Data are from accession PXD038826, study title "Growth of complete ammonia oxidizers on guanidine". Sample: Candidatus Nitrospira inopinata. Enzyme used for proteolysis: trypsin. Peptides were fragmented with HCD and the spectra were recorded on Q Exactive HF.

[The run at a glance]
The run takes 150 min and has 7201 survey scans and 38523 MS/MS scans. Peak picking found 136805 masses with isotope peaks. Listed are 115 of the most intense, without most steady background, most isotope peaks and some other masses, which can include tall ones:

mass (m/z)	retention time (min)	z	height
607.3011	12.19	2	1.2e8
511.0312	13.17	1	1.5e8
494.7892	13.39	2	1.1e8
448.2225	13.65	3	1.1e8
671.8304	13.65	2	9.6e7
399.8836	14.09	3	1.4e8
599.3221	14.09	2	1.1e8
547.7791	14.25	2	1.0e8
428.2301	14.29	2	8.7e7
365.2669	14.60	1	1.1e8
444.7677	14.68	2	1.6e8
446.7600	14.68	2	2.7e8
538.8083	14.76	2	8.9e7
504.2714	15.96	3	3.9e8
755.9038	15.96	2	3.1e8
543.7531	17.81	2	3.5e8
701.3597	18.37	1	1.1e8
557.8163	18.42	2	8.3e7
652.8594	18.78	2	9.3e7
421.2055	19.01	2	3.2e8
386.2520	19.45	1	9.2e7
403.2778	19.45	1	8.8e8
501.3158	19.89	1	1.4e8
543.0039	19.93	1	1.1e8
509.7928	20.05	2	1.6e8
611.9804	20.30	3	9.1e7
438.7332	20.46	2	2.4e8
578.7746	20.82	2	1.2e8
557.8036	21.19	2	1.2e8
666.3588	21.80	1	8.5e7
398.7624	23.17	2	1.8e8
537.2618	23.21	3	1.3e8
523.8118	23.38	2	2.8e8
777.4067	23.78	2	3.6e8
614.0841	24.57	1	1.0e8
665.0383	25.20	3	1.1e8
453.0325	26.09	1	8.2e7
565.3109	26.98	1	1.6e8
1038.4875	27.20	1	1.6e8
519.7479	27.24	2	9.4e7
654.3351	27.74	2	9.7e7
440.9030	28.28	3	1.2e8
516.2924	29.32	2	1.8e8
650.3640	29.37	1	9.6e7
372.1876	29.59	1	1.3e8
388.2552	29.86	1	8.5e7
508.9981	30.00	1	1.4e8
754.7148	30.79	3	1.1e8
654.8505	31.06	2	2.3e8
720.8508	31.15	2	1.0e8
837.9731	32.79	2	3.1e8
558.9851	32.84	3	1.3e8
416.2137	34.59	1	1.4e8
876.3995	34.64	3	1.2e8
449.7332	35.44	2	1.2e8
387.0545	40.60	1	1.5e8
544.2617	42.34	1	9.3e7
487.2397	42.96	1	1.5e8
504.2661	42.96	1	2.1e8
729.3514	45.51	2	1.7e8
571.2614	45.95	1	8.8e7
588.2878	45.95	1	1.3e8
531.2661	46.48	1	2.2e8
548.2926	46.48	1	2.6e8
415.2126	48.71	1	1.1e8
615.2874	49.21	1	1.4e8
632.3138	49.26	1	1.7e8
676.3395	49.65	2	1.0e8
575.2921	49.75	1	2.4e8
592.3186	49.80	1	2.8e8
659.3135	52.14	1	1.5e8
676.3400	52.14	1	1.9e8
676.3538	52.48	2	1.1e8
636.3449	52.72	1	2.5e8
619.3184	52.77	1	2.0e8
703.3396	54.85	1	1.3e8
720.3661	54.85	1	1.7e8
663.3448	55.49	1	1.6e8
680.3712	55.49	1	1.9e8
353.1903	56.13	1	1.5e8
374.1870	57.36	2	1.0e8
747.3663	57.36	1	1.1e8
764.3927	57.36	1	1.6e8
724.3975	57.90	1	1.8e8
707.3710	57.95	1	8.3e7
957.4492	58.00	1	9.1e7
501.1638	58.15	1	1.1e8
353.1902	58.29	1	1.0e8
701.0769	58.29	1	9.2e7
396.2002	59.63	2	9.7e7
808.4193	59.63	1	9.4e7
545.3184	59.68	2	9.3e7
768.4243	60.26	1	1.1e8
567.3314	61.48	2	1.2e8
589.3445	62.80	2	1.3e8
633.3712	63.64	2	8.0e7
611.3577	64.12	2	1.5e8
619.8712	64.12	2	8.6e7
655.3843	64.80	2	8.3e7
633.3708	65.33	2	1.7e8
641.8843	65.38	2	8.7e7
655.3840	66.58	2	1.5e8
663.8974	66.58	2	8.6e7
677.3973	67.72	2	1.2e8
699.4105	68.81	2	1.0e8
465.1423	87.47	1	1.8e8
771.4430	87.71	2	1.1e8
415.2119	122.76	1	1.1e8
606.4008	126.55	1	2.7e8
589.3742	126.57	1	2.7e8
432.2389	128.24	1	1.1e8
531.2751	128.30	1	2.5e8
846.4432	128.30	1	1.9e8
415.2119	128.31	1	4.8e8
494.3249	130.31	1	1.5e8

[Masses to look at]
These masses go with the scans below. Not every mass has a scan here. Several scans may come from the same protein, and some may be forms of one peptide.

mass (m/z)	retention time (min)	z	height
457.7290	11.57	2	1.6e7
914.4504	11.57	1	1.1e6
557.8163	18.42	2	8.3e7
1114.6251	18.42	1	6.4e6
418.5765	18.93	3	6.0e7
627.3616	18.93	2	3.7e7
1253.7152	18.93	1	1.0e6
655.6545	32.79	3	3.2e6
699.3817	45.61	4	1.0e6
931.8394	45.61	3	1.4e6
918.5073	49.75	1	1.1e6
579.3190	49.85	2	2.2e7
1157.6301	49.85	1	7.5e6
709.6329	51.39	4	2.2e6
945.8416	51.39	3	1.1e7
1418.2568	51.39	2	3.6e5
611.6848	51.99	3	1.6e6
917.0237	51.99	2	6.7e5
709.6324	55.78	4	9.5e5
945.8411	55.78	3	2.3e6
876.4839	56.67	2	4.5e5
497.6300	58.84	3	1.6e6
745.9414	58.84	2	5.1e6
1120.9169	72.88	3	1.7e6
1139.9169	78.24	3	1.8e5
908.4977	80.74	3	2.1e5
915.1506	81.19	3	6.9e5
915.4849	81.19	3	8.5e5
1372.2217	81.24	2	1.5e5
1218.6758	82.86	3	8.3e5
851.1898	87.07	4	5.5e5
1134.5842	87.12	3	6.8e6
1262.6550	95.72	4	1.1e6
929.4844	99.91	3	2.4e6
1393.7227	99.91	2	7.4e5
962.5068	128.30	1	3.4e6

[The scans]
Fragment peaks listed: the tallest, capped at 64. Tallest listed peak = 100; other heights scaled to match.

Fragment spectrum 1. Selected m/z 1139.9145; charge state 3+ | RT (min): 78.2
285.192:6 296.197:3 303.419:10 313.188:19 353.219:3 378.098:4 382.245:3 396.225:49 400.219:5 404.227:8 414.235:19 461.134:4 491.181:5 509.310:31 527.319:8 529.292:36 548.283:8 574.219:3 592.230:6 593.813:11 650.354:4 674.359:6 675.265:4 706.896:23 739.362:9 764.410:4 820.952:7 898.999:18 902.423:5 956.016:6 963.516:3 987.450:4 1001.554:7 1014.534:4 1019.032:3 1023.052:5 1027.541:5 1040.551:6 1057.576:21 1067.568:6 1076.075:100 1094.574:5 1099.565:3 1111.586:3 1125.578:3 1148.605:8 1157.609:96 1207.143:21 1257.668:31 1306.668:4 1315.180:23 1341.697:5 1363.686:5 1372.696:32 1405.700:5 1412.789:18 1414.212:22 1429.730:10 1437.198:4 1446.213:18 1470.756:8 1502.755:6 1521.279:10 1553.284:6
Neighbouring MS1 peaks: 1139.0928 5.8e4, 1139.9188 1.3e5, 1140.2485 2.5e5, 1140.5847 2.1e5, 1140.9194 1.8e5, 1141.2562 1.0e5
Explained peaks:
285.19 a3
313.19 b3
378.10 M(+15.99)DD internal
396.23 b4-18
404.23 y4
414.24 b4
491.18 LM(+15.99)DD internal
509.31 b5-18
527.32 b5
529.29 y10^2
593.81 y11^2
650.35 y12^2
674.36 b6
706.90 y13^2
764.41 y14^2
820.95 y15^2
899.00 y17^2
963.52 y18^2
987.45 b9-18
1019.03 y19-17^2
1027.54 y19^2
1040.55 y10-17
1057.58 y10
1067.57 y20-17^2
1076.08 y20^2
1148.61 y21-18^2
1157.61 y21^2
1207.14 y22^2
1257.67 y23^2
1306.67 y24-17^2
1315.18 y24^2
1363.69 y25-18^2
1372.70 y25^2
1412.79 y13
1414.21 y26-64^2
1437.20 y26-18^2
1446.21 y26^2
1470.76 y27-64^2
1502.76 y27^2
1521.28 y28-64^2
1553.28 y28^2
Possible peptides:
#1 (+43.01)-GVLTLM(+15.99)DDTVYPQEGVLDLLEPGLRTETGAR 90%
From: Toluene efflux pump periplasmic linker protein TtgA (ttgA, A0A0S4KRY5, Candidatus Nitrospira)

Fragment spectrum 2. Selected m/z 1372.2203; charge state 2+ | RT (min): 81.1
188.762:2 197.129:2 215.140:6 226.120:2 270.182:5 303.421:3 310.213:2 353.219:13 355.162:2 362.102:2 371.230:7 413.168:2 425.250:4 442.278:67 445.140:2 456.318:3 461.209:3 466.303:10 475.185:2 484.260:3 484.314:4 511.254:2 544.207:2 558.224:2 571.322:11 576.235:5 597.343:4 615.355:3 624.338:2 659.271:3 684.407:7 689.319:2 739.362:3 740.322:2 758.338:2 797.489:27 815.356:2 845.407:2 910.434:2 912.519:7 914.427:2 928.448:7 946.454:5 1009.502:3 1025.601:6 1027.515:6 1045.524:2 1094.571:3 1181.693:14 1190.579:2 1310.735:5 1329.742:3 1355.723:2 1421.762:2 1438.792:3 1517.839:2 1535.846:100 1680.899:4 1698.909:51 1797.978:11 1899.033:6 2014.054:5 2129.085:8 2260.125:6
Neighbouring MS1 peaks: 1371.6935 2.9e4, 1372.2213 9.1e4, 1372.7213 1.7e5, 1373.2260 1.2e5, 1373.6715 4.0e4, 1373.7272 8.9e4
Explained peaks:
197.13 LT-18 internal
215.14 LT internal
226.12 PQ internal
270.18 b3
353.22 b4-18
355.16 PQE internal
362.10 MDD internal
371.23 b4
425.25 y4-17
442.28 y4
456.32 a5
461.21 TLMD internal
466.30 b5-18
475.19 LMDD internal
484.31 b5
511.25 PQEGV internal
571.32 y5
597.34 b6-18
615.36 b6
624.34 PQEGVL internal
684.41 y6
797.49 y7
845.41 b8
912.52 y8
928.45 b9-18
946.45 b9
1025.60 y9
1027.52 b10-18
1045.52 b10
1181.69 y11
1190.58 b11-18
1310.74 y12
1421.76 y13-17
1438.79 y13
1517.84 y14-18
1535.85 y14
1680.90 y15-18
1698.91 y15
1797.98 y16
1899.03 y17
2014.05 y18
2129.09 y19
2260.13 y20
Possible peptides:
#1 GVLTLMDDTVYPQEGVLDLLEPGLR 99%
From: Toluene efflux pump periplasmic linker protein TtgA (ttgA, A0A0S4KRY5, Candidatus Nitrospira)

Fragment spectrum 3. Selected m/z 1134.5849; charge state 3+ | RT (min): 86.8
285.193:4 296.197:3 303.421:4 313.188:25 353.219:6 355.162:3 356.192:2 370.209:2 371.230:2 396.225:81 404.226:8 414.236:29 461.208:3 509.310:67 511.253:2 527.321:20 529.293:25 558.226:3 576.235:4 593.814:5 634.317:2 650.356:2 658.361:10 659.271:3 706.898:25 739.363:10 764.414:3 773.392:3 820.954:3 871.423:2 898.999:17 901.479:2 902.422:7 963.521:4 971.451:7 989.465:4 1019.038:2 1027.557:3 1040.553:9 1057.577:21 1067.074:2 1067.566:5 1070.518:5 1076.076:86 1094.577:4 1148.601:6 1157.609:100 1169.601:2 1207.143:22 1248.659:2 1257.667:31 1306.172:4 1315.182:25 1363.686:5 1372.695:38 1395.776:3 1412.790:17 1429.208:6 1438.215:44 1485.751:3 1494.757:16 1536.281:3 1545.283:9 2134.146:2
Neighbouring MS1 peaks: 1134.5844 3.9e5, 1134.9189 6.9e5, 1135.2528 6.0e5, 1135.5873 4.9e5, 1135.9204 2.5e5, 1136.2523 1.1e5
Against scan 1, the neutral mass is about 15.99 Da lighter. Shared peaks include scan 1's y18^2, y19^2, y20^2, y21^2, y22^2, y23^2, y24^2 and y25^2. Moved by the same mass, divided by the ion's charge: scan 1's b6 to 658.36, y26^2 to 1438.22, y27^2 to 1494.76, y28^2 to 1545.28.
Explained peaks:
285.19 a3
313.19 b3
355.16 PQE internal
396.23 b4-18
404.23 y4
414.24 b4
461.21 TLMD internal
509.31 b5-18
511.25 PQEGV internal
527.32 b5
529.29 y10^2
593.81 y11^2
634.32 y6
650.36 y12^2
658.36 b6
706.90 y13^2
764.41 y14^2
773.39 b7
820.95 y15^2
899.00 y17^2
963.52 y18^2
971.45 b9-18
989.47 b9
1019.04 y19-17^2
1027.56 y19^2
1040.55 y10-17
1057.58 y10
1067.07 y20-18^2
1067.57 y20-17^2
1070.52 b10-18
1076.08 y20^2
1148.60 y21-18^2
1157.61 y21^2
1169.60 y11-17
1207.14 y22^2
1248.66 y23-18^2
1257.67 y23^2
1306.17 y24-18^2
1315.18 y24^2
1363.69 y25-18^2
1372.70 y25^2
1412.79 y13
1429.21 y26-18^2
1438.22 y26^2
1485.75 y27-18^2
1494.76 y27^2
1536.28 y28-18^2
1545.28 y28^2
Possible peptides:
#1 (+43.01)-GVLTLMDDTVYPQEGVLDLLEPGLRTETGAR 90%
From: Toluene efflux pump periplasmic linker protein TtgA (ttgA, A0A0S4KRY5, Candidatus Nitrospira)

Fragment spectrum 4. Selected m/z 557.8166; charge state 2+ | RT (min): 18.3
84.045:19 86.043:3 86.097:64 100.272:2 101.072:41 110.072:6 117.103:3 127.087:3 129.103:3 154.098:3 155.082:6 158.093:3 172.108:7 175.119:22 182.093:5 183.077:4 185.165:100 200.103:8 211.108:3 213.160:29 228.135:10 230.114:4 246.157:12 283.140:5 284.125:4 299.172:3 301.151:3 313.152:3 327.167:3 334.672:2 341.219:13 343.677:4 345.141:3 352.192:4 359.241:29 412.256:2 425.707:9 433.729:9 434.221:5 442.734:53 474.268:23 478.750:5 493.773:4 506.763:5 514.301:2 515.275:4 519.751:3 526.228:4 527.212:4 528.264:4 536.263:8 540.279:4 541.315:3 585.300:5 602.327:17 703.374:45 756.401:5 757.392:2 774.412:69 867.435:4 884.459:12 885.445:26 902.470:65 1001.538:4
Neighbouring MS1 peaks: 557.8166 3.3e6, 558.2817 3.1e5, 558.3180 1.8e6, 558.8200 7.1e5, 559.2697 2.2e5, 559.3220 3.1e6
Explained peaks:
84.05 imm. Q-17
86.10 imm. L/I
101.07 imm. Q
158.09 y1-17
172.11 QA-28 internal
175.12 y1
185.17 a2
200.10 QA internal
213.16 b2
228.14 VQ internal
230.11 TQ internal
246.16 y2
283.14 QAT-18 internal
299.17 VQA internal
301.15 QAT internal
341.22 b3
343.68 y6-17^2
345.14 TQD internal
352.19 y6^2
359.24 y3
412.26 b4
442.73 y8-18^2
474.27 y4
585.30 y5-17
602.33 y5
703.37 y6
757.39 y7-17
774.41 y7
884.46 y8-18
885.45 y8-17
902.47 y8
1001.54 y9
Possible peptides:
#1 LVQATQDLAR 99%
From: Toluene efflux pump periplasmic linker protein TtgA (ttgA, A0A0S4KRY5, Candidatus Nitrospira)

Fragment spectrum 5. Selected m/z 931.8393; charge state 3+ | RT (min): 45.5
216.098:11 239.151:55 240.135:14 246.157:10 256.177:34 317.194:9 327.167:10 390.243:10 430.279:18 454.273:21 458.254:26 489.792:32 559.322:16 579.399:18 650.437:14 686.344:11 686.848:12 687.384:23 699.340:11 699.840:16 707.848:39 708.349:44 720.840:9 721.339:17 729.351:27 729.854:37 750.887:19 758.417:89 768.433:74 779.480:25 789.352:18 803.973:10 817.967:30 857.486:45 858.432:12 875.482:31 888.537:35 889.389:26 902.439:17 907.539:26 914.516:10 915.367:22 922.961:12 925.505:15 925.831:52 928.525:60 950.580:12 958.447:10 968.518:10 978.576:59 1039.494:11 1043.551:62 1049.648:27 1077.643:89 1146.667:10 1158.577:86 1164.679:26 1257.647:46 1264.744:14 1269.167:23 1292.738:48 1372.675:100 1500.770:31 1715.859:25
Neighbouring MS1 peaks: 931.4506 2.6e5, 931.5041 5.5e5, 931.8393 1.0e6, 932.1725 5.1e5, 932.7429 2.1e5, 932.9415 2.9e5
Explained peaks:
216.10 SQ internal
239.15 b2-17
246.16 y2
256.18 b2
317.19 y3
390.24 b7^2
430.28 y4
454.27 b8^2
489.79 b9^2
559.32 y5
579.40 b5
650.44 b6
686.85 y13^2
687.38 y6
750.89 y14^2
758.42 y7
768.43 b14^2
779.48 b7
817.97 b15^2
857.49 y8
858.43 y16^2
875.48 b16^2
907.54 b8
925.51 precursor-18^3
925.83 precursor-17^3
928.53 y9
950.58 a9
968.52 b18^2
978.58 b9
1043.55 y10
1049.65 a10
1077.64 b10
1146.67 b11-18
1158.58 y11
1164.68 b11
1257.65 y12
1264.74 a12
1269.17 y24^2
1292.74 b12
1372.68 y13
1500.77 y14
1715.86 y16
Possible peptides:
#1 VRPLLAEQAVSQKDVDDAVAQELAAR as its M+1 isotope 99%
From: Toluene efflux pump periplasmic linker protein TtgA (ttgA, A0A0S4KRY5, Candidatus Nitrospira)

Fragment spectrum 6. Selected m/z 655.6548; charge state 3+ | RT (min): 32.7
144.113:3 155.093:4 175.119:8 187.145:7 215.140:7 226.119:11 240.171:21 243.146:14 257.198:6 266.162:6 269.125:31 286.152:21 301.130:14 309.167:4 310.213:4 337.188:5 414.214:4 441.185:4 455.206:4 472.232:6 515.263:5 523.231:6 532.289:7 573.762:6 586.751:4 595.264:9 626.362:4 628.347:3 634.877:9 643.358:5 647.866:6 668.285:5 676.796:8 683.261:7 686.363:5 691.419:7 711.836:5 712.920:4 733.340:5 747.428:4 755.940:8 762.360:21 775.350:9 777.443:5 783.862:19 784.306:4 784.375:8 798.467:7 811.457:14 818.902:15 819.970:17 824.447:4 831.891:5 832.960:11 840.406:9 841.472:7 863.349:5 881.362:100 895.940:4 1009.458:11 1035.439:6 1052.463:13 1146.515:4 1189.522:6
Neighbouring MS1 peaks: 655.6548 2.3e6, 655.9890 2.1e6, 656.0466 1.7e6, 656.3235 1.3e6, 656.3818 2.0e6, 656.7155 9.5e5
Explained peaks: -
Possible peptides: not identified

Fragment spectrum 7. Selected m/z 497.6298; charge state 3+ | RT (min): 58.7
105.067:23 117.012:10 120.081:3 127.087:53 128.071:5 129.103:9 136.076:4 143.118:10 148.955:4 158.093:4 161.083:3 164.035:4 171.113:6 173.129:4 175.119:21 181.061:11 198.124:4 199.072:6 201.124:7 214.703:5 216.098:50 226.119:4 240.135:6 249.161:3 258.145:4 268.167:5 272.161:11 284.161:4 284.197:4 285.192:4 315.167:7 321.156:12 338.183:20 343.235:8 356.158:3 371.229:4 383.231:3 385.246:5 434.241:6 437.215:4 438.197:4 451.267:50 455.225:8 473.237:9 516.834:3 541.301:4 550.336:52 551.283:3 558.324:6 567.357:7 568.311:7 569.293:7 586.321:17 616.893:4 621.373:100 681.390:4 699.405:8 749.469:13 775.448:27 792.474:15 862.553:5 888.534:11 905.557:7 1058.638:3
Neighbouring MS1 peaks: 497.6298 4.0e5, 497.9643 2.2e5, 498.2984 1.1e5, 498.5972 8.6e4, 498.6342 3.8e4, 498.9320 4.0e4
Explained peaks:
136.08 imm. Y
143.12 GI-28 internal
158.09 y1-17
161.08 y2-17^2
171.11 GI internal
173.13 VT-28 internal
175.12 y1
199.07 b2-17
201.12 VT internal
216.10 b2
240.14 VTG-18 internal
258.15 VTG internal
272.16 TGI internal
284.20 GIL internal
285.19 LK(+43.01) internal
315.17 b3
321.16 y2-17
338.18 y2
371.23 VTGI internal
385.25 TGIL internal
434.24 y3-17
451.27 y3
455.23 b5-18
473.24 b5
550.34 y4
558.32 a6
568.31 b6-18
569.29 b6-17
586.32 b6
621.37 y5
681.39 b7-18
699.41 b7
775.45 y6-17
792.47 y6
888.53 y7-17
905.56 y7
1058.64 y9-17
Possible peptides:
#1 SQVTGILK(+43.01)AVLYR 90%
From: Toluene efflux pump periplasmic linker protein TtgA (ttgA, A0A0S4KRY5, Candidatus Nitrospira)

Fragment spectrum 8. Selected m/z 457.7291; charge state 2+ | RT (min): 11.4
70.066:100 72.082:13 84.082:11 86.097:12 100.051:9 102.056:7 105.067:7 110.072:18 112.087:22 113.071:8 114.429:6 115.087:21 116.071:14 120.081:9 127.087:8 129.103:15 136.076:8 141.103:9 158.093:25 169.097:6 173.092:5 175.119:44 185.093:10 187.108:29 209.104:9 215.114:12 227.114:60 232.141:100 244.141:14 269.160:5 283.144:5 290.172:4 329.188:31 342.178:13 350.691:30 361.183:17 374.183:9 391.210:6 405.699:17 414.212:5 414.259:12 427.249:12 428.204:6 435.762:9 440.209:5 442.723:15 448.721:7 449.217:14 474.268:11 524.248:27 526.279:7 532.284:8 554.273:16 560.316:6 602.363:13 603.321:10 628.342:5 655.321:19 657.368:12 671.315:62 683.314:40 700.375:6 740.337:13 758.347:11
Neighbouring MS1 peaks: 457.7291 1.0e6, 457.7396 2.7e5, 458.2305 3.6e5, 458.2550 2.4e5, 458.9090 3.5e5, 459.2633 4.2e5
Explained peaks:
102.06 imm. E
112.09 imm. R-17
120.08 imm. F
136.08 imm. Y
158.09 y1-17
175.12 y1
215.11 y2-17
227.11 b2-17
232.14 y2
244.14 b2
361.18 y3
374.18 b3-17
391.21 b3
405.70 y6-17^2
414.21 y6^2
448.72 precursor-18^2
449.22 precursor-17^2
524.25 y4
526.28 a4
554.27 b4
655.32 a5
671.32 y5
683.31 b5
740.34 b6
Possible peptides:
#1 SRFYEGR 99%
From: Toluene efflux pump periplasmic linker protein TtgA (ttgA, A0A0S4KRY5, Candidatus Nitrospira)

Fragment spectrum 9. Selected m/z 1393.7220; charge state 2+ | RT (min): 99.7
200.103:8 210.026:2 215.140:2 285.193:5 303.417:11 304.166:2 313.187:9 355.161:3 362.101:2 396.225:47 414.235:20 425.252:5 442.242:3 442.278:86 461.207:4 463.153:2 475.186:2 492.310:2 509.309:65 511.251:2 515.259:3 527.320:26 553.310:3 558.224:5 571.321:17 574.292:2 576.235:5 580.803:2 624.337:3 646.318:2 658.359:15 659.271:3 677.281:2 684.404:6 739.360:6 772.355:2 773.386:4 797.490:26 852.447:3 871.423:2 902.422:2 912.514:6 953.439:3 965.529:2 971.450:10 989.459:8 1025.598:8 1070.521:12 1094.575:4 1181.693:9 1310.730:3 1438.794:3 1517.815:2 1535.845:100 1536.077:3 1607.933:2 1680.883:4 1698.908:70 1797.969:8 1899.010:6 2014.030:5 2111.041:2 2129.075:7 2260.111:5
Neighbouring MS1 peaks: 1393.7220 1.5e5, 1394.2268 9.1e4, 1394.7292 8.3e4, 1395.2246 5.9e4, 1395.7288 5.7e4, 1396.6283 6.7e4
Relative to scan 2, this peptide measures about 43.00 Da heavier. Recurring here: scan 2's y13, y14, y15, y16, y17, y18, y19 and y20. Moved by the same mass: scan 2's b3 to 313.19, b4 to 414.24, b5 to 527.32, b6 to 658.36, b9 to 989.46.
Explained peaks:
200.10 b2
215.14 LT internal
285.19 a3
313.19 b3
355.16 PQE internal
362.10 MDD internal
396.23 b4-18
414.24 b4
425.25 y4-17
442.28 y4
461.21 TLMD internal
463.15 MDDT internal
475.19 LMDD internal
509.31 b5-18
511.25 PQEGV internal
527.32 b5
553.31 y5-18
571.32 y5
624.34 PQEGVL internal
658.36 b6
684.40 y6
773.39 b7
797.49 y7
912.51 y8
971.45 b9-18
989.46 b9
1025.60 y9
1070.52 b10-18
1181.69 y11
1310.73 y12
1438.79 y13
1535.85 y14
1680.88 y15-18
1698.91 y15
1797.97 y16
1899.01 y17
2014.03 y18
2129.08 y19
2260.11 y20
Possible peptides:
#1 (+43.01)-GVLTLMDDTVYPQEGVLDLLEPGLR 90%
From: Toluene efflux pump periplasmic linker protein TtgA (ttgA, A0A0S4KRY5, Candidatus Nitrospira)

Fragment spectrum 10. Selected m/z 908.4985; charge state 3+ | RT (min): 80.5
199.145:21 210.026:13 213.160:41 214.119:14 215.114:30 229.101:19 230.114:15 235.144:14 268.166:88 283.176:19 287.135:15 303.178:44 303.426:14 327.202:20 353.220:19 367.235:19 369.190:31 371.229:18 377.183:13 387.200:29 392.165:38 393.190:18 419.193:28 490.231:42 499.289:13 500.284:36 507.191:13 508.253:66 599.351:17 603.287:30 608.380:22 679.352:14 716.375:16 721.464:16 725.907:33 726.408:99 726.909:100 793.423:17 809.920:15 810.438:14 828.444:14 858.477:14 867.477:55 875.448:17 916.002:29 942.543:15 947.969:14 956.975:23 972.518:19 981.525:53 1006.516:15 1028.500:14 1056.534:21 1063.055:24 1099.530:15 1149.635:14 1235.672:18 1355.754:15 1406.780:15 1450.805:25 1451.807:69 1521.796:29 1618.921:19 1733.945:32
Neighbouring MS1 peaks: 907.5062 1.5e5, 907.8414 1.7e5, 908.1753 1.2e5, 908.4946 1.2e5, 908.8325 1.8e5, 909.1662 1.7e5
Explained peaks:
213.16 b2
287.14 SAQ internal
353.22 b4-18
371.23 b4
392.17 PMY internal
499.29 b5
507.19 DPMY internal
810.44 b8-18
828.44 b8
858.48 b16-18^2
867.48 b16^2
916.00 b17^2
972.52 y9-18
981.53 b18^2
1063.06 b19^2
1618.92 b15
1733.95 b16
Possible peptides:
#1 LVSAQTDLLTVIHQVDPMYVVVSVP 90%
From: Toluene efflux pump periplasmic linker protein TtgA (ttgA, A0A0S4KRY5, Candidatus Nitrospira)

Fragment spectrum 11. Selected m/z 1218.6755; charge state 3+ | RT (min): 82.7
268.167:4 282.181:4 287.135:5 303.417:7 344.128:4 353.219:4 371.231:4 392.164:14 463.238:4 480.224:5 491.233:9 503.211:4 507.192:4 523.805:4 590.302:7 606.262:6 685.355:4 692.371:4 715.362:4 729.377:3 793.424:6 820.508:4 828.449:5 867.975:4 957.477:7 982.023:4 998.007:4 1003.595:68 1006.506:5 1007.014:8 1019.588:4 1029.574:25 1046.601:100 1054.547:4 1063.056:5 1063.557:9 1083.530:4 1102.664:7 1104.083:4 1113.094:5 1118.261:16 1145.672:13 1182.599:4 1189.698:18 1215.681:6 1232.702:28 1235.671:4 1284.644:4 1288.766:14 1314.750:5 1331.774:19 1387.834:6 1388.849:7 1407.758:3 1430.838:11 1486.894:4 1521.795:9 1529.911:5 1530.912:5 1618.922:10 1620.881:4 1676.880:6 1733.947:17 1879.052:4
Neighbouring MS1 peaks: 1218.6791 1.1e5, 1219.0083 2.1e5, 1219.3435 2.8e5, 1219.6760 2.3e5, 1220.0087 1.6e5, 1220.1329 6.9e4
Explained peaks:
282.18 b3-18
287.14 SAQ internal
344.13 DPM internal
353.22 b4-18
371.23 b4
392.16 PMY internal
480.22 HQVD internal
491.23 PMYV internal
507.19 DPMY internal
523.81 y8^2
590.30 PMYVV internal
715.36 b7
820.51 y6
828.45 b8
1029.57 y8-17
1046.60 y8
1054.55 b19-17^2
1063.06 b19^2
1063.56 b19^2 iso1
1104.08 b20-17^2
1145.67 y9
1215.68 y10-17
1232.70 y10
1314.75 y11-17
1331.77 y11
1430.84 y12
1529.91 y13
1530.91 y13 iso1
1618.92 b15
1733.95 b16
Possible peptides:
#1 LVSAQTDLLTVIHQVDPMYVVVSVPETFILK(+43.01)R 40%
From: Toluene efflux pump periplasmic linker protein TtgA (ttgA, A0A0S4KRY5, Candidatus Nitrospira), if the peptide is right

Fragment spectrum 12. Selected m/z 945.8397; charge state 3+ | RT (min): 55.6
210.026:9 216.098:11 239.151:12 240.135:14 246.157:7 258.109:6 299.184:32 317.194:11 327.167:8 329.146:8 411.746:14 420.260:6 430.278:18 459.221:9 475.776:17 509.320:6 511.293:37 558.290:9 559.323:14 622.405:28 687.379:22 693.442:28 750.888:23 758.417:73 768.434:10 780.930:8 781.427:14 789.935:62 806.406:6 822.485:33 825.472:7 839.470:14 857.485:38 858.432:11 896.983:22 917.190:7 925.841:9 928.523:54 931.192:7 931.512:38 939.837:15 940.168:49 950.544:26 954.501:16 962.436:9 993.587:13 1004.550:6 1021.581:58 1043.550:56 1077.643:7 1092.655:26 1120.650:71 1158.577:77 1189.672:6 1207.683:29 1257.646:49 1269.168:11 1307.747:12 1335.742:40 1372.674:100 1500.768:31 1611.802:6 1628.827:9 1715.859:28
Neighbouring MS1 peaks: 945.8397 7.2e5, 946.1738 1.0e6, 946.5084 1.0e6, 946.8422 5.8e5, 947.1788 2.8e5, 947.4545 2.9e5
Explained peaks:
216.10 SQ internal
246.16 y2
258.11 EQ internal
299.18 b2
317.19 y3
329.15 AEQ internal
411.75 b7^2
430.28 y4
459.22 SQKD internal
475.78 b8^2
509.32 b4
511.29 b9^2
559.32 y5
622.41 b5
687.38 y6
693.44 b6
750.89 y14^2
758.42 y7
780.93 b14-18^2
781.43 b14-17^2
789.94 b14^2
806.41 y15-17^2
822.49 b7
839.47 b15^2
857.49 y8
858.43 y16^2
896.98 b16^2
928.52 y9
939.84 precursor-18^3
940.17 precursor-17^3
950.54 b8
954.50 b17^2
993.59 a9
1004.55 b9-17
1021.58 b9
1043.55 y10
1092.66 a10
1120.65 b10
1158.58 y11
1189.67 b11-18
1207.68 b11
1257.65 y12
1269.17 y24^2
1307.75 a12
1335.74 b12
1372.67 y13
1500.77 y14
1611.80 y15-17
1628.83 y15
1715.86 y16
Possible peptides:
#1 (+43.01)-VRPLLAEQAVSQKDVDDAVAQELAAR 85%
From: Toluene efflux pump periplasmic linker protein TtgA (ttgA, A0A0S4KRY5, Candidatus Nitrospira)

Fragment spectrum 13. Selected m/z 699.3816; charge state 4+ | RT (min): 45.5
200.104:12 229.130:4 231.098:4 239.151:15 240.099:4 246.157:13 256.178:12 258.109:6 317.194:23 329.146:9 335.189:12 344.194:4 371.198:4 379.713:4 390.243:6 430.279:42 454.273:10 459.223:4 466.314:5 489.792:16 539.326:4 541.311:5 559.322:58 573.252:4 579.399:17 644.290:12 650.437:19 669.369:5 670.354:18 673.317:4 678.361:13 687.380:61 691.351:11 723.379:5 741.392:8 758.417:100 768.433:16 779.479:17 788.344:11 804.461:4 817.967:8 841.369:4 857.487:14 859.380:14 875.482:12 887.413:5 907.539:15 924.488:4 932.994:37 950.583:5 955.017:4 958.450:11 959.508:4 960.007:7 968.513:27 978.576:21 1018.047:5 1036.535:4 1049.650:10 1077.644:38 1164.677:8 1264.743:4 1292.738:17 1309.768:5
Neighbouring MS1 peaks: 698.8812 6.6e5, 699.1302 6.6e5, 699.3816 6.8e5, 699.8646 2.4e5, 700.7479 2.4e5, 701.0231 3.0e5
Explained peaks:
200.10 QA internal
229.13 y2-17
239.15 b2-17
240.10 EQ-18 internal
246.16 y2
256.18 b2
258.11 EQ internal
317.19 y3
329.15 AEQ internal
335.19 y6-18^2
344.19 y6^2
371.20 y7-17^2
379.71 y7^2
390.24 b7^2
430.28 y4
454.27 b8^2
459.22 SQKD internal
466.31 b4
489.79 b9^2
539.33 b10^2
541.31 y5-18
559.32 y5
579.40 b5
650.44 b6
669.37 y6-18
670.35 y6-17
687.38 y6
741.39 y7-17
758.42 y7
768.43 b14^2
779.48 b7
817.97 b15^2
857.49 y8
875.48 b16^2
907.54 b8
924.49 b17-17^2
932.99 b17^2
950.58 a9
959.51 b18-18^2
960.01 b18-17^2
968.51 b18^2
978.58 b9
1018.05 b19^2
1049.65 a10
1077.64 b10
1164.68 b11
1264.74 a12
1292.74 b12
Possible peptides:
#1 VRPLLAEQAVSQKDVDDAVAQELAAR as its M+2 isotope 99%
From: Toluene efflux pump periplasmic linker protein TtgA (ttgA, A0A0S4KRY5, Candidatus Nitrospira)

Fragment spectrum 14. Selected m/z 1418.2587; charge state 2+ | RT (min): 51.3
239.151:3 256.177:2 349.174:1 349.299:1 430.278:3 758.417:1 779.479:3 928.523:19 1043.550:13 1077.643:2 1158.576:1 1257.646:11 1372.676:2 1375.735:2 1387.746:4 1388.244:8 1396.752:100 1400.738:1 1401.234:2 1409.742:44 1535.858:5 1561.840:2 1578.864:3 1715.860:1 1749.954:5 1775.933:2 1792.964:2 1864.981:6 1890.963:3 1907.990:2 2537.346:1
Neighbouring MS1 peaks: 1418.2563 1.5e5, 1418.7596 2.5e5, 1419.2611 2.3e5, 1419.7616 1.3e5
Explained peaks:
239.15 b2-17
256.18 b2
430.28 y4
758.42 y7
779.48 b7
928.52 y9
1043.55 y10
1077.64 b10
1158.58 y11
1257.65 y12
1372.68 y13
1409.74 precursor-17^2
1561.84 b14-17
1578.86 b14
1775.93 b16-17
1792.96 b16
1890.96 b17-17
1907.99 b17
Possible peptides:
#1 VRPLLAEQAVSQK(+43.01)DVDDAVAQELAAR 35%
From: Toluene efflux pump periplasmic linker protein TtgA (ttgA, A0A0S4KRY5, Candidatus Nitrospira), if the peptide is right

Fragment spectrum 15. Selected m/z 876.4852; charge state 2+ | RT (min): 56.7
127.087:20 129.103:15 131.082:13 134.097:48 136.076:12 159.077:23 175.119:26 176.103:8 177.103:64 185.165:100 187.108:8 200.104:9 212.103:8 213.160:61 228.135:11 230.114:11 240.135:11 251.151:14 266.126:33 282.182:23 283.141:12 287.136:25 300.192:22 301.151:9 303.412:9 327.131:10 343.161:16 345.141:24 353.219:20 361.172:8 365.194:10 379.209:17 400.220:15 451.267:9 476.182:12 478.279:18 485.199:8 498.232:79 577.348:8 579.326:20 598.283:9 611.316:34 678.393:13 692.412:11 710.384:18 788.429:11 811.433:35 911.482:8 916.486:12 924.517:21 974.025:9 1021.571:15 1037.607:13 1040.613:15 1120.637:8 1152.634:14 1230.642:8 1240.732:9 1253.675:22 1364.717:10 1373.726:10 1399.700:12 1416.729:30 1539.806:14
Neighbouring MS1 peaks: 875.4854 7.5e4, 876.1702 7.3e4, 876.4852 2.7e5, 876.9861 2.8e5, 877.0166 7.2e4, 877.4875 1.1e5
Explained peaks:
131.08 SA-28 internal
159.08 SA internal
185.17 a2
187.11 VS internal
200.10 AQ internal
212.10 QT-18 internal
213.16 b2
228.14 QV internal
230.11 QT internal
251.15 IH internal
266.13 HQ internal
282.18 b3-18
283.14 AQT-18 internal
287.14 SAQ internal
300.19 b3
301.15 AQT internal
327.13 QTD-18 internal
343.16 y3-18
345.14 QTD internal
353.22 b4-18
361.17 y3
365.19 HQV internal
379.21 IHQ internal
451.27 TVIH internal
478.28 VIHQ internal
498.23 y4
611.32 y5
710.38 y6
811.43 y7
924.52 y8
1037.61 y9
1152.63 y10
1253.68 y11
1364.72 y12-17
1539.81 y14
Possible peptides:
#1 LVSAQTDLLTVIHQVD 99%
From: Toluene efflux pump periplasmic linker protein TtgA (ttgA, A0A0S4KRY5, Candidatus Nitrospira)

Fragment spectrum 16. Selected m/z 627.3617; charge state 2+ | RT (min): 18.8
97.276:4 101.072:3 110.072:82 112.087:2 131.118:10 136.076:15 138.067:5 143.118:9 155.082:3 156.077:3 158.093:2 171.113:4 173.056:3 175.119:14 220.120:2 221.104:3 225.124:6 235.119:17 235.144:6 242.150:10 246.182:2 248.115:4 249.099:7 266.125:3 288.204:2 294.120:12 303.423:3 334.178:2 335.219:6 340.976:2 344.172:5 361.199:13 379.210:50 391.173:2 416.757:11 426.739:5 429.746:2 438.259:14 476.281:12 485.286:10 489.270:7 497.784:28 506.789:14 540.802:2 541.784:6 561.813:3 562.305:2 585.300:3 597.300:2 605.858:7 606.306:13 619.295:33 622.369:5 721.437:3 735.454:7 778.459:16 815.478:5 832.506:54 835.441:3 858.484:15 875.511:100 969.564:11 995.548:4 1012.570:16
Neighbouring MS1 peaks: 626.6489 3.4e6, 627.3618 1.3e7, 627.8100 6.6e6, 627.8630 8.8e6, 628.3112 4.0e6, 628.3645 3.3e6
Explained peaks:
101.07 imm. Q
110.07 imm. H
112.09 imm. R-17
136.08 imm. Y
155.08 PG internal
158.09 y1-17
175.12 y1
225.12 b2-17
235.12 HP internal
242.15 b2
266.13 QH internal
288.20 y2
361.20 b3-18
379.21 b3
429.75 y7-17^2
438.26 y7^2
506.79 y8^2
562.31 y9-17^2
622.37 y4
721.44 y5
778.46 y6
858.48 y7-17
875.51 y7
995.55 y8-17
1012.57 y8
Possible peptides:
#1 IQHPGVYK(+43.01)LR 90%
From: Toluene efflux pump periplasmic linker protein TtgA (ttgA, A0A0S4KRY5, Candidatus Nitrospira)

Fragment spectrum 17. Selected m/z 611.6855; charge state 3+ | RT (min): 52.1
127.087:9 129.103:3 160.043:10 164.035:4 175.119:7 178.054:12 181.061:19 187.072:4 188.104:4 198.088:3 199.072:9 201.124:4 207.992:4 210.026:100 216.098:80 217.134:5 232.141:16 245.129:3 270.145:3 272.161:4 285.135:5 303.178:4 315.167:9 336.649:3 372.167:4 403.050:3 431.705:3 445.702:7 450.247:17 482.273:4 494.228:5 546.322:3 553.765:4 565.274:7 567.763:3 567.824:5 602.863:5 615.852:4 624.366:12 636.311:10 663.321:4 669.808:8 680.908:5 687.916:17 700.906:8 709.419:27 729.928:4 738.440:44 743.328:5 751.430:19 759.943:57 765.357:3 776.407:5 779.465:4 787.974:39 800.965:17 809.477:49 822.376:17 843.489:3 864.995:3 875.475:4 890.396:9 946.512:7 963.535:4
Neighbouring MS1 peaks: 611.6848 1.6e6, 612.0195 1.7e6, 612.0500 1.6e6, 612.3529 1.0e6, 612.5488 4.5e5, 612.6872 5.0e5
Compared with scan 7, this peptide measures about 342.17 Da heavier. Recurring here: scan 7's b2, b3 and y1. Shifted by that mass: that scan's y5 to 963.54 (y8 here).
Explained peaks:
175.12 y1
187.07 EG internal
188.10 a2
198.09 b2-18
199.07 b2-17
201.12 VT internal
216.10 b2
232.14 y2
272.16 TGI internal
315.17 b3
482.27 y8^2
567.82 y9^2
615.85 y10-17^2
624.37 y10^2
663.32 y5-17
680.91 y11^2
700.91 y12-17^2
709.42 y12^2
751.43 y13-17^2
759.94 y13^2
776.41 y6-17
800.97 y14-17^2
809.48 y14^2
865.00 y15-17^2
875.48 y7-17
946.51 y8-17
963.54 y8
Possible peptides:
#1 SQVTGILK(+43.01)AVLYREGR 90%
From: Toluene efflux pump periplasmic linker protein TtgA (ttgA, A0A0S4KRY5, Candidatus Nitrospira)

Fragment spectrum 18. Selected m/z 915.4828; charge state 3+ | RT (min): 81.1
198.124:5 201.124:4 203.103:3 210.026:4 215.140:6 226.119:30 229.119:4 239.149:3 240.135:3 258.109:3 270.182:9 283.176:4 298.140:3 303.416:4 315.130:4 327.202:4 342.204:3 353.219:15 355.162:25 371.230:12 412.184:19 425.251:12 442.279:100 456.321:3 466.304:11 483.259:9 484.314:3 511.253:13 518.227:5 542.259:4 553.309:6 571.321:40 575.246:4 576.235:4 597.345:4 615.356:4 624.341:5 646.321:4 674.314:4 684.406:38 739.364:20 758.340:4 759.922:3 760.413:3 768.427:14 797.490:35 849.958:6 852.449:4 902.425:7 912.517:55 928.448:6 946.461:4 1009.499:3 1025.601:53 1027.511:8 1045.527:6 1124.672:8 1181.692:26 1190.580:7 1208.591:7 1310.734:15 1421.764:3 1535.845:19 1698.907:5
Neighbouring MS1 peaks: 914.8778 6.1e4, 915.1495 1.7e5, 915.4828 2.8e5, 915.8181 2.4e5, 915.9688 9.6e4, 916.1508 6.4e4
Explained peaks:
198.12 PQ-28 internal
201.12 TV internal
215.14 LT internal
226.12 PQ internal
229.12 LD internal
258.11 QE internal
270.18 b3
315.13 QEG internal
342.20 LDL internal
353.22 b4-18
355.16 PQE internal
371.23 b4
412.18 PQEG internal
425.25 y4-17
442.28 y4
456.32 a5
466.30 b5-18
484.31 b5
511.25 PQEGV internal
518.23 YPQE internal
553.31 y5-18
571.32 y5
597.35 b6-18
615.36 b6
624.34 PQEGVL internal
684.41 y6
768.43 y14^2
797.49 y7
849.96 y15^2
912.52 y8
928.45 b9-18
946.46 b9
1025.60 y9
1027.51 b10-18
1045.53 b10
1124.67 y10
1181.69 y11
1190.58 b11-18
1208.59 b11
1310.73 y12
1421.76 y13-17
1535.85 y14
1698.91 y15
Possible peptides:
#1 GVLTLMDDTVYPQEGVLDLLEPGLR as its M+1 isotope 99%
From: Toluene efflux pump periplasmic linker protein TtgA (ttgA, A0A0S4KRY5, Candidatus Nitrospira)

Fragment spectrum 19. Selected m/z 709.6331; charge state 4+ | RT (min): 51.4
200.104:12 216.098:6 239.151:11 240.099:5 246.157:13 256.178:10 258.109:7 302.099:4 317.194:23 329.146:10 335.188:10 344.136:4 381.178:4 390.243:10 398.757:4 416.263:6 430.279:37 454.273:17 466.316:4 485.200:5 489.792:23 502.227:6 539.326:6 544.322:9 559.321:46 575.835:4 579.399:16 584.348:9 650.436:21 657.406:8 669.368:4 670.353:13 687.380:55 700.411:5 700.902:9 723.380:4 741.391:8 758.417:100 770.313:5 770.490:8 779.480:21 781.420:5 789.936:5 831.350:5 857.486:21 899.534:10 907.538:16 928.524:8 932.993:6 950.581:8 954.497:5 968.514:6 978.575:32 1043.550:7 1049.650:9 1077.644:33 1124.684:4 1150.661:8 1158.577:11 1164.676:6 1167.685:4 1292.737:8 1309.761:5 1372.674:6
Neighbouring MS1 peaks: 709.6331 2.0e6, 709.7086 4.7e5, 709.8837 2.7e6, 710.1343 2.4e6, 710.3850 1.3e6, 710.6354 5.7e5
The same neutral mass as scan 12, in a different charge state, but 4 min earlier. A modification may sit on another residue here, which would move the fragments between the two sites. The peaks in common include scan 12's y5, y6, y7, y8, y9, y10, y11 and y13.
Explained peaks:
200.10 QA internal
216.10 SQ internal
239.15 b2-17
240.10 EQ-18 internal
246.16 y2
256.18 b2
258.11 EQ internal
302.10 DDA internal
317.19 y3
329.15 AEQ internal
335.19 y6-18^2
390.24 b7^2
430.28 y4
454.27 b8^2
466.32 b4
489.79 b9^2
502.23 SQK(+43.01)D internal
539.33 b10^2
559.32 y5
579.40 b5
650.44 b6
669.37 y6-18
670.35 y6-17
687.38 y6
741.39 y7-17
758.42 y7
779.48 b7
781.42 b14-17^2
789.94 b14^2
857.49 y8
907.54 b8
928.52 y9
950.58 a9
954.50 b17^2
978.58 b9
1043.55 y10
1049.65 a10
1077.64 b10
1158.58 y11
1164.68 b11
1292.74 b12
1372.67 y13
Possible peptides:
#1 VRPLLAEQAVSQK(+43.01)DVDDAVAQELAAR 90%
From: Toluene efflux pump periplasmic linker protein TtgA (ttgA, A0A0S4KRY5, Candidatus Nitrospira)

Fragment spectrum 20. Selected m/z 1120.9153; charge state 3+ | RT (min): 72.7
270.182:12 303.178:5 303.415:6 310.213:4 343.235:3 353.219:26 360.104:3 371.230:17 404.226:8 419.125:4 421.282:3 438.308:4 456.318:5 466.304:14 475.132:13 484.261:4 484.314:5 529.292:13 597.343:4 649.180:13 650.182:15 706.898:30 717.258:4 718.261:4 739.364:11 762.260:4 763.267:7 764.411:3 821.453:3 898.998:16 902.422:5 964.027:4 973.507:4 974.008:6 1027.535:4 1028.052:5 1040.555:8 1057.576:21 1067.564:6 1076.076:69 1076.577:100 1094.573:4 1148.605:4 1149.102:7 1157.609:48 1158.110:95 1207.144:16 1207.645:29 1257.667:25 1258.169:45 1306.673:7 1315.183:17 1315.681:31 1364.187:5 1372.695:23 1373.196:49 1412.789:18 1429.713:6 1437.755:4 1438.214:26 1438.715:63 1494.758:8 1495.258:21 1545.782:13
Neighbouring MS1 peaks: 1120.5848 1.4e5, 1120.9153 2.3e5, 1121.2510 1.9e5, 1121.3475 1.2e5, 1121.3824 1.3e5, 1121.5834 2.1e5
Explained peaks:
270.18 b3
303.18 y3
343.24 a4
353.22 b4-18
371.23 b4
404.23 y4
456.32 a5
466.30 b5-18
484.31 b5
529.29 y10^2
597.34 b6-18
706.90 y13^2
764.41 y14^2
899.00 y17^2
1040.56 y10-17
1057.58 y10
1067.56 y20-17^2
1076.08 y20^2
1076.58 y20^2 iso1
1148.61 y21-18^2
1149.10 y21-17^2
1157.61 y21^2
1158.11 y21^2 iso1
1207.14 y22^2
1207.65 y22^2 iso1
1257.67 y23^2
1258.17 y23^2 iso1
1306.67 y24-17^2
1315.18 y24^2
1315.68 y24^2 iso1
1364.19 y25-17^2
1372.70 y25^2
1373.20 y25^2 iso1
1412.79 y13
1429.71 y26-17^2
1438.21 y26^2
1438.72 y26^2 iso1
1494.76 y27^2
1495.26 y27^2 iso1
Possible peptides:
#1 GVLTLMDDTVYPQEGVLDLLEPGLRTETGAR as its M+2 isotope 98%
From: Toluene efflux pump periplasmic linker protein TtgA (ttgA, A0A0S4KRY5, Candidatus Nitrospira)

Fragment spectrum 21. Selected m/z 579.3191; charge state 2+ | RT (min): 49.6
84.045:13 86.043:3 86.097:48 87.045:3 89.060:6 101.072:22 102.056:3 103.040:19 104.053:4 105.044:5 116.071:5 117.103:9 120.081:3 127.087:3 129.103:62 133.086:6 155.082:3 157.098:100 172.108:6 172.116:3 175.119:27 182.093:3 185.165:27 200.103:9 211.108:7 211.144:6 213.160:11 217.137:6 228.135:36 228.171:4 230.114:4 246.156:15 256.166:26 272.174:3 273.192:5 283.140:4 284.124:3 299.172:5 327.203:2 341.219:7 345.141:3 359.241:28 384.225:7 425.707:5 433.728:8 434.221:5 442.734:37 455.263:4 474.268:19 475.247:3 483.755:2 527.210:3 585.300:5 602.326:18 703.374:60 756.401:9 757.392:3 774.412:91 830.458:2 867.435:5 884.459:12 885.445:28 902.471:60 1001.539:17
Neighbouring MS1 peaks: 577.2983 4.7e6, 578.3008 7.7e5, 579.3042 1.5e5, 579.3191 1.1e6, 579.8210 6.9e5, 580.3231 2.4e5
Relative to scan 4, the neutral mass is about 43.01 Da heavier. Shared peaks include that scan's y2, y3, y4, y5, y6, y7, y8 and y9. Shifted by that mass: scan 4's b2 to 256.17, b3 to 384.23, b4 to 455.26.
Explained peaks:
84.05 imm. Q-17
86.10 imm. L/I
101.07 imm. Q
129.10 a1
157.10 b1
172.11 QA-28 internal
175.12 y1
200.10 QA internal
228.14 VQ internal
228.17 a2
230.11 TQ internal
246.16 y2
256.17 b2
299.17 VQA internal
345.14 TQD internal
359.24 y3
384.23 b3
442.73 y8-18^2
455.26 b4
474.27 y4
585.30 y5-17
602.33 y5
703.37 y6
756.40 y7-18
757.39 y7-17
774.41 y7
884.46 y8-18
885.45 y8-17
902.47 y8
1001.54 y9
Possible peptides:
#1 (+43.01)-LVQATQDLAR 85%
From: Toluene efflux pump periplasmic linker protein TtgA (ttgA, A0A0S4KRY5, Candidatus Nitrospira)

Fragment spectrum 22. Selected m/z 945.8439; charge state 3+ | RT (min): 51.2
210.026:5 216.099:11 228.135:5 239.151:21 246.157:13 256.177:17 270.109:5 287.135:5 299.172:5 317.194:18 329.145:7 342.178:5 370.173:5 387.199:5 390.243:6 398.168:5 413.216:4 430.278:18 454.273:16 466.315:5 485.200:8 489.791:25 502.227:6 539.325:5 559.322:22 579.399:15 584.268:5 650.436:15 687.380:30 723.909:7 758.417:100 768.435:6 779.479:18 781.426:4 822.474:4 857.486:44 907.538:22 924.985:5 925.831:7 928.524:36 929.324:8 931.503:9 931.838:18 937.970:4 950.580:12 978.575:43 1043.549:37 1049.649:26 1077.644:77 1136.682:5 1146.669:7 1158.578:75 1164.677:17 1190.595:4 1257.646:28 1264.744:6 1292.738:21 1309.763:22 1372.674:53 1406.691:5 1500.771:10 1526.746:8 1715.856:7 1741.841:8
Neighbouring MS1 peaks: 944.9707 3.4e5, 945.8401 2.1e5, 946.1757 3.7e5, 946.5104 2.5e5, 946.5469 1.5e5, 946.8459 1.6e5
Same neutral mass as scan 19, at another charge and at about the same time. Recurring here: scan 19's y5, y6, y7, y8, y9, y10, y11 and y13.
Explained peaks:
216.10 SQ internal
239.15 b2-17
246.16 y2
256.18 b2
287.14 K(+43.01)D internal
299.17 QAV internal
317.19 y3
329.15 AEQ internal
387.20 SQK(+43.01) internal
390.24 b7^2
430.28 y4
454.27 b8^2
466.32 b4
489.79 b9^2
502.23 SQK(+43.01)D internal
539.33 b10^2
559.32 y5
579.40 b5
650.44 b6
687.38 y6
723.91 b13-17^2
758.42 y7
779.48 b7
781.43 b14-17^2
857.49 y8
907.54 b8
928.52 y9
950.58 a9
978.58 b9
1043.55 y10
1049.65 a10
1077.64 b10
1136.68 a11
1146.67 b11-18
1158.58 y11
1164.68 b11
1257.65 y12
1264.74 a12
1292.74 b12
1372.67 y13
1526.75 y14-17
1741.84 y16-17
Possible peptides:
#1 VRPLLAEQAVSQK(+43.01)DVDDAVAQELAAR 90%
From: Toluene efflux pump periplasmic linker protein TtgA (ttgA, A0A0S4KRY5, Candidatus Nitrospira)

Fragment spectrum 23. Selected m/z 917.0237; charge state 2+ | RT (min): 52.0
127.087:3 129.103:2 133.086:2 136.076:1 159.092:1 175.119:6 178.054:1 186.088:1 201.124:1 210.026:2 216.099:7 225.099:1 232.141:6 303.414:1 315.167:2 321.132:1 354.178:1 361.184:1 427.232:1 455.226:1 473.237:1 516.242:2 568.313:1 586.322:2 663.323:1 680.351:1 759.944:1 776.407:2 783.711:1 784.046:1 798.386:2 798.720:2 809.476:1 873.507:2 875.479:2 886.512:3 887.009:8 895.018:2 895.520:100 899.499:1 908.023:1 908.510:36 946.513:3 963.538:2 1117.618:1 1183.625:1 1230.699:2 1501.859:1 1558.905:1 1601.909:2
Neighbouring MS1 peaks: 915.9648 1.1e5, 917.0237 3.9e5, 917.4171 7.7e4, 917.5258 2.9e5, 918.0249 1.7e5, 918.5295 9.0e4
Same neutral mass as scan 17, at another charge and at about the same time. The peaks in common include that scan's b2, b3, y1, y2, y8, y13^2 and y14^2.
Explained peaks:
136.08 imm. Y
175.12 y1
216.10 b2
232.14 y2
315.17 b3
361.18 y3
455.23 b5-18
473.24 b5
568.31 b6-18
586.32 b6
663.32 y5-17
680.35 y5
759.94 y13^2
776.41 y6-17
809.48 y14^2
873.51 y15^2
875.48 y7-17
908.02 precursor-18^2
908.51 precursor-17^2
946.51 y8-17
963.54 y8
1117.62 y9-17
1230.70 y10-17
1501.86 y13-17
1601.91 b14
Possible peptides:
#1 SQVTGILK(+43.01)AVLYREGR 90%
From: Toluene efflux pump periplasmic linker protein TtgA (ttgA, A0A0S4KRY5, Candidatus Nitrospira)

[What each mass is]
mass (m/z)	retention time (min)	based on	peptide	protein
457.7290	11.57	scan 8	SRFYEGR	ttgA
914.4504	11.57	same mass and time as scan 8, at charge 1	SRFYEGR	ttgA
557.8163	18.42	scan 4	LVQATQDLAR	ttgA
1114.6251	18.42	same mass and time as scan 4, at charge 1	LVQATQDLAR	ttgA
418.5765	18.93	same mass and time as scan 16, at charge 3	IQHPGVYK(+43.01)LR	ttgA
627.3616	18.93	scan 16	IQHPGVYK(+43.01)LR	ttgA
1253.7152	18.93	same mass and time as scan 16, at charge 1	IQHPGVYK(+43.01)LR	ttgA
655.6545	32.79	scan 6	unknown	-
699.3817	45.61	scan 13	VRPLLAEQAVSQKDVDDAVAQELAAR as its M+2 isotope	ttgA
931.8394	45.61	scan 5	VRPLLAEQAVSQKDVDDAVAQELAAR as its M+1 isotope	ttgA
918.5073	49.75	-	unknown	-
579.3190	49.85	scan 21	(+43.01)-LVQATQDLAR	ttgA
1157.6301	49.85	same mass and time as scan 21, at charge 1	(+43.01)-LVQATQDLAR	ttgA
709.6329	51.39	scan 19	VRPLLAEQAVSQK(+43.01)DVDDAVAQELAAR	ttgA
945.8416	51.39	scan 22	VRPLLAEQAVSQK(+43.01)DVDDAVAQELAAR	ttgA
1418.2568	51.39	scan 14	VRPLLAEQAVSQK(+43.01)DVDDAVAQELAAR (only a guess)	ttgA, if the peptide is right
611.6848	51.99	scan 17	SQVTGILK(+43.01)AVLYREGR	ttgA
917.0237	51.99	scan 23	SQVTGILK(+43.01)AVLYREGR	ttgA
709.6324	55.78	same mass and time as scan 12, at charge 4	(+43.01)-VRPLLAEQAVSQKDVDDAVAQELAAR	ttgA
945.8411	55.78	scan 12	(+43.01)-VRPLLAEQAVSQKDVDDAVAQELAAR	ttgA
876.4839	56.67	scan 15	LVSAQTDLLTVIHQVD	ttgA
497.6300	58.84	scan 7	SQVTGILK(+43.01)AVLYR	ttgA
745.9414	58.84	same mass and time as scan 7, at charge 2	SQVTGILK(+43.01)AVLYR	ttgA
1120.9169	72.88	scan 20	GVLTLMDDTVYPQEGVLDLLEPGLRTETGAR as its M+2 isotope	ttgA
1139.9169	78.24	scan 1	(+43.01)-GVLTLM(+15.99)DDTVYPQEGVLDLLEPGLRTETGAR	ttgA
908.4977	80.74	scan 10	LVSAQTDLLTVIHQVDPMYVVVSVP	ttgA
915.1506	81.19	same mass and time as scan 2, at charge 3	GVLTLMDDTVYPQEGVLDLLEPGLR	ttgA
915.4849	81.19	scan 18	GVLTLMDDTVYPQEGVLDLLEPGLR as its M+1 isotope	ttgA
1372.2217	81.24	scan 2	GVLTLMDDTVYPQEGVLDLLEPGLR	ttgA
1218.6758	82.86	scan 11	LVSAQTDLLTVIHQVDPMYVVVSVPETFILK(+43.01)R (only a guess)	ttgA, if the peptide is right
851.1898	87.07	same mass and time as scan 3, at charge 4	(+43.01)-GVLTLMDDTVYPQEGVLDLLEPGLRTETGAR	ttgA
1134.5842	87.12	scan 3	(+43.01)-GVLTLMDDTVYPQEGVLDLLEPGLRTETGAR	ttgA
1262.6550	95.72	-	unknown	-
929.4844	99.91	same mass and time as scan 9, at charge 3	(+43.01)-GVLTLMDDTVYPQEGVLDLLEPGLR	ttgA
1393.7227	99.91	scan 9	(+43.01)-GVLTLMDDTVYPQEGVLDLLEPGLR	ttgA
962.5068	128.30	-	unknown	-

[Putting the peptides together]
- Scans 1, 2, 3, 4, 5, 7, 8, 9, 10, 12, 13, 15, 16, 17, 18, 19, 20, 21, 22 and 23: 10 peptides of Toluene efflux pump periplasmic linker protein TtgA (ttgA, A0A0S4KRY5, Candidatus Nitrospira). These scans cover residues 68-83, 117-152, 185-216 and 232-272 of its 401 residues. Scans 11 and 14 may belong here too.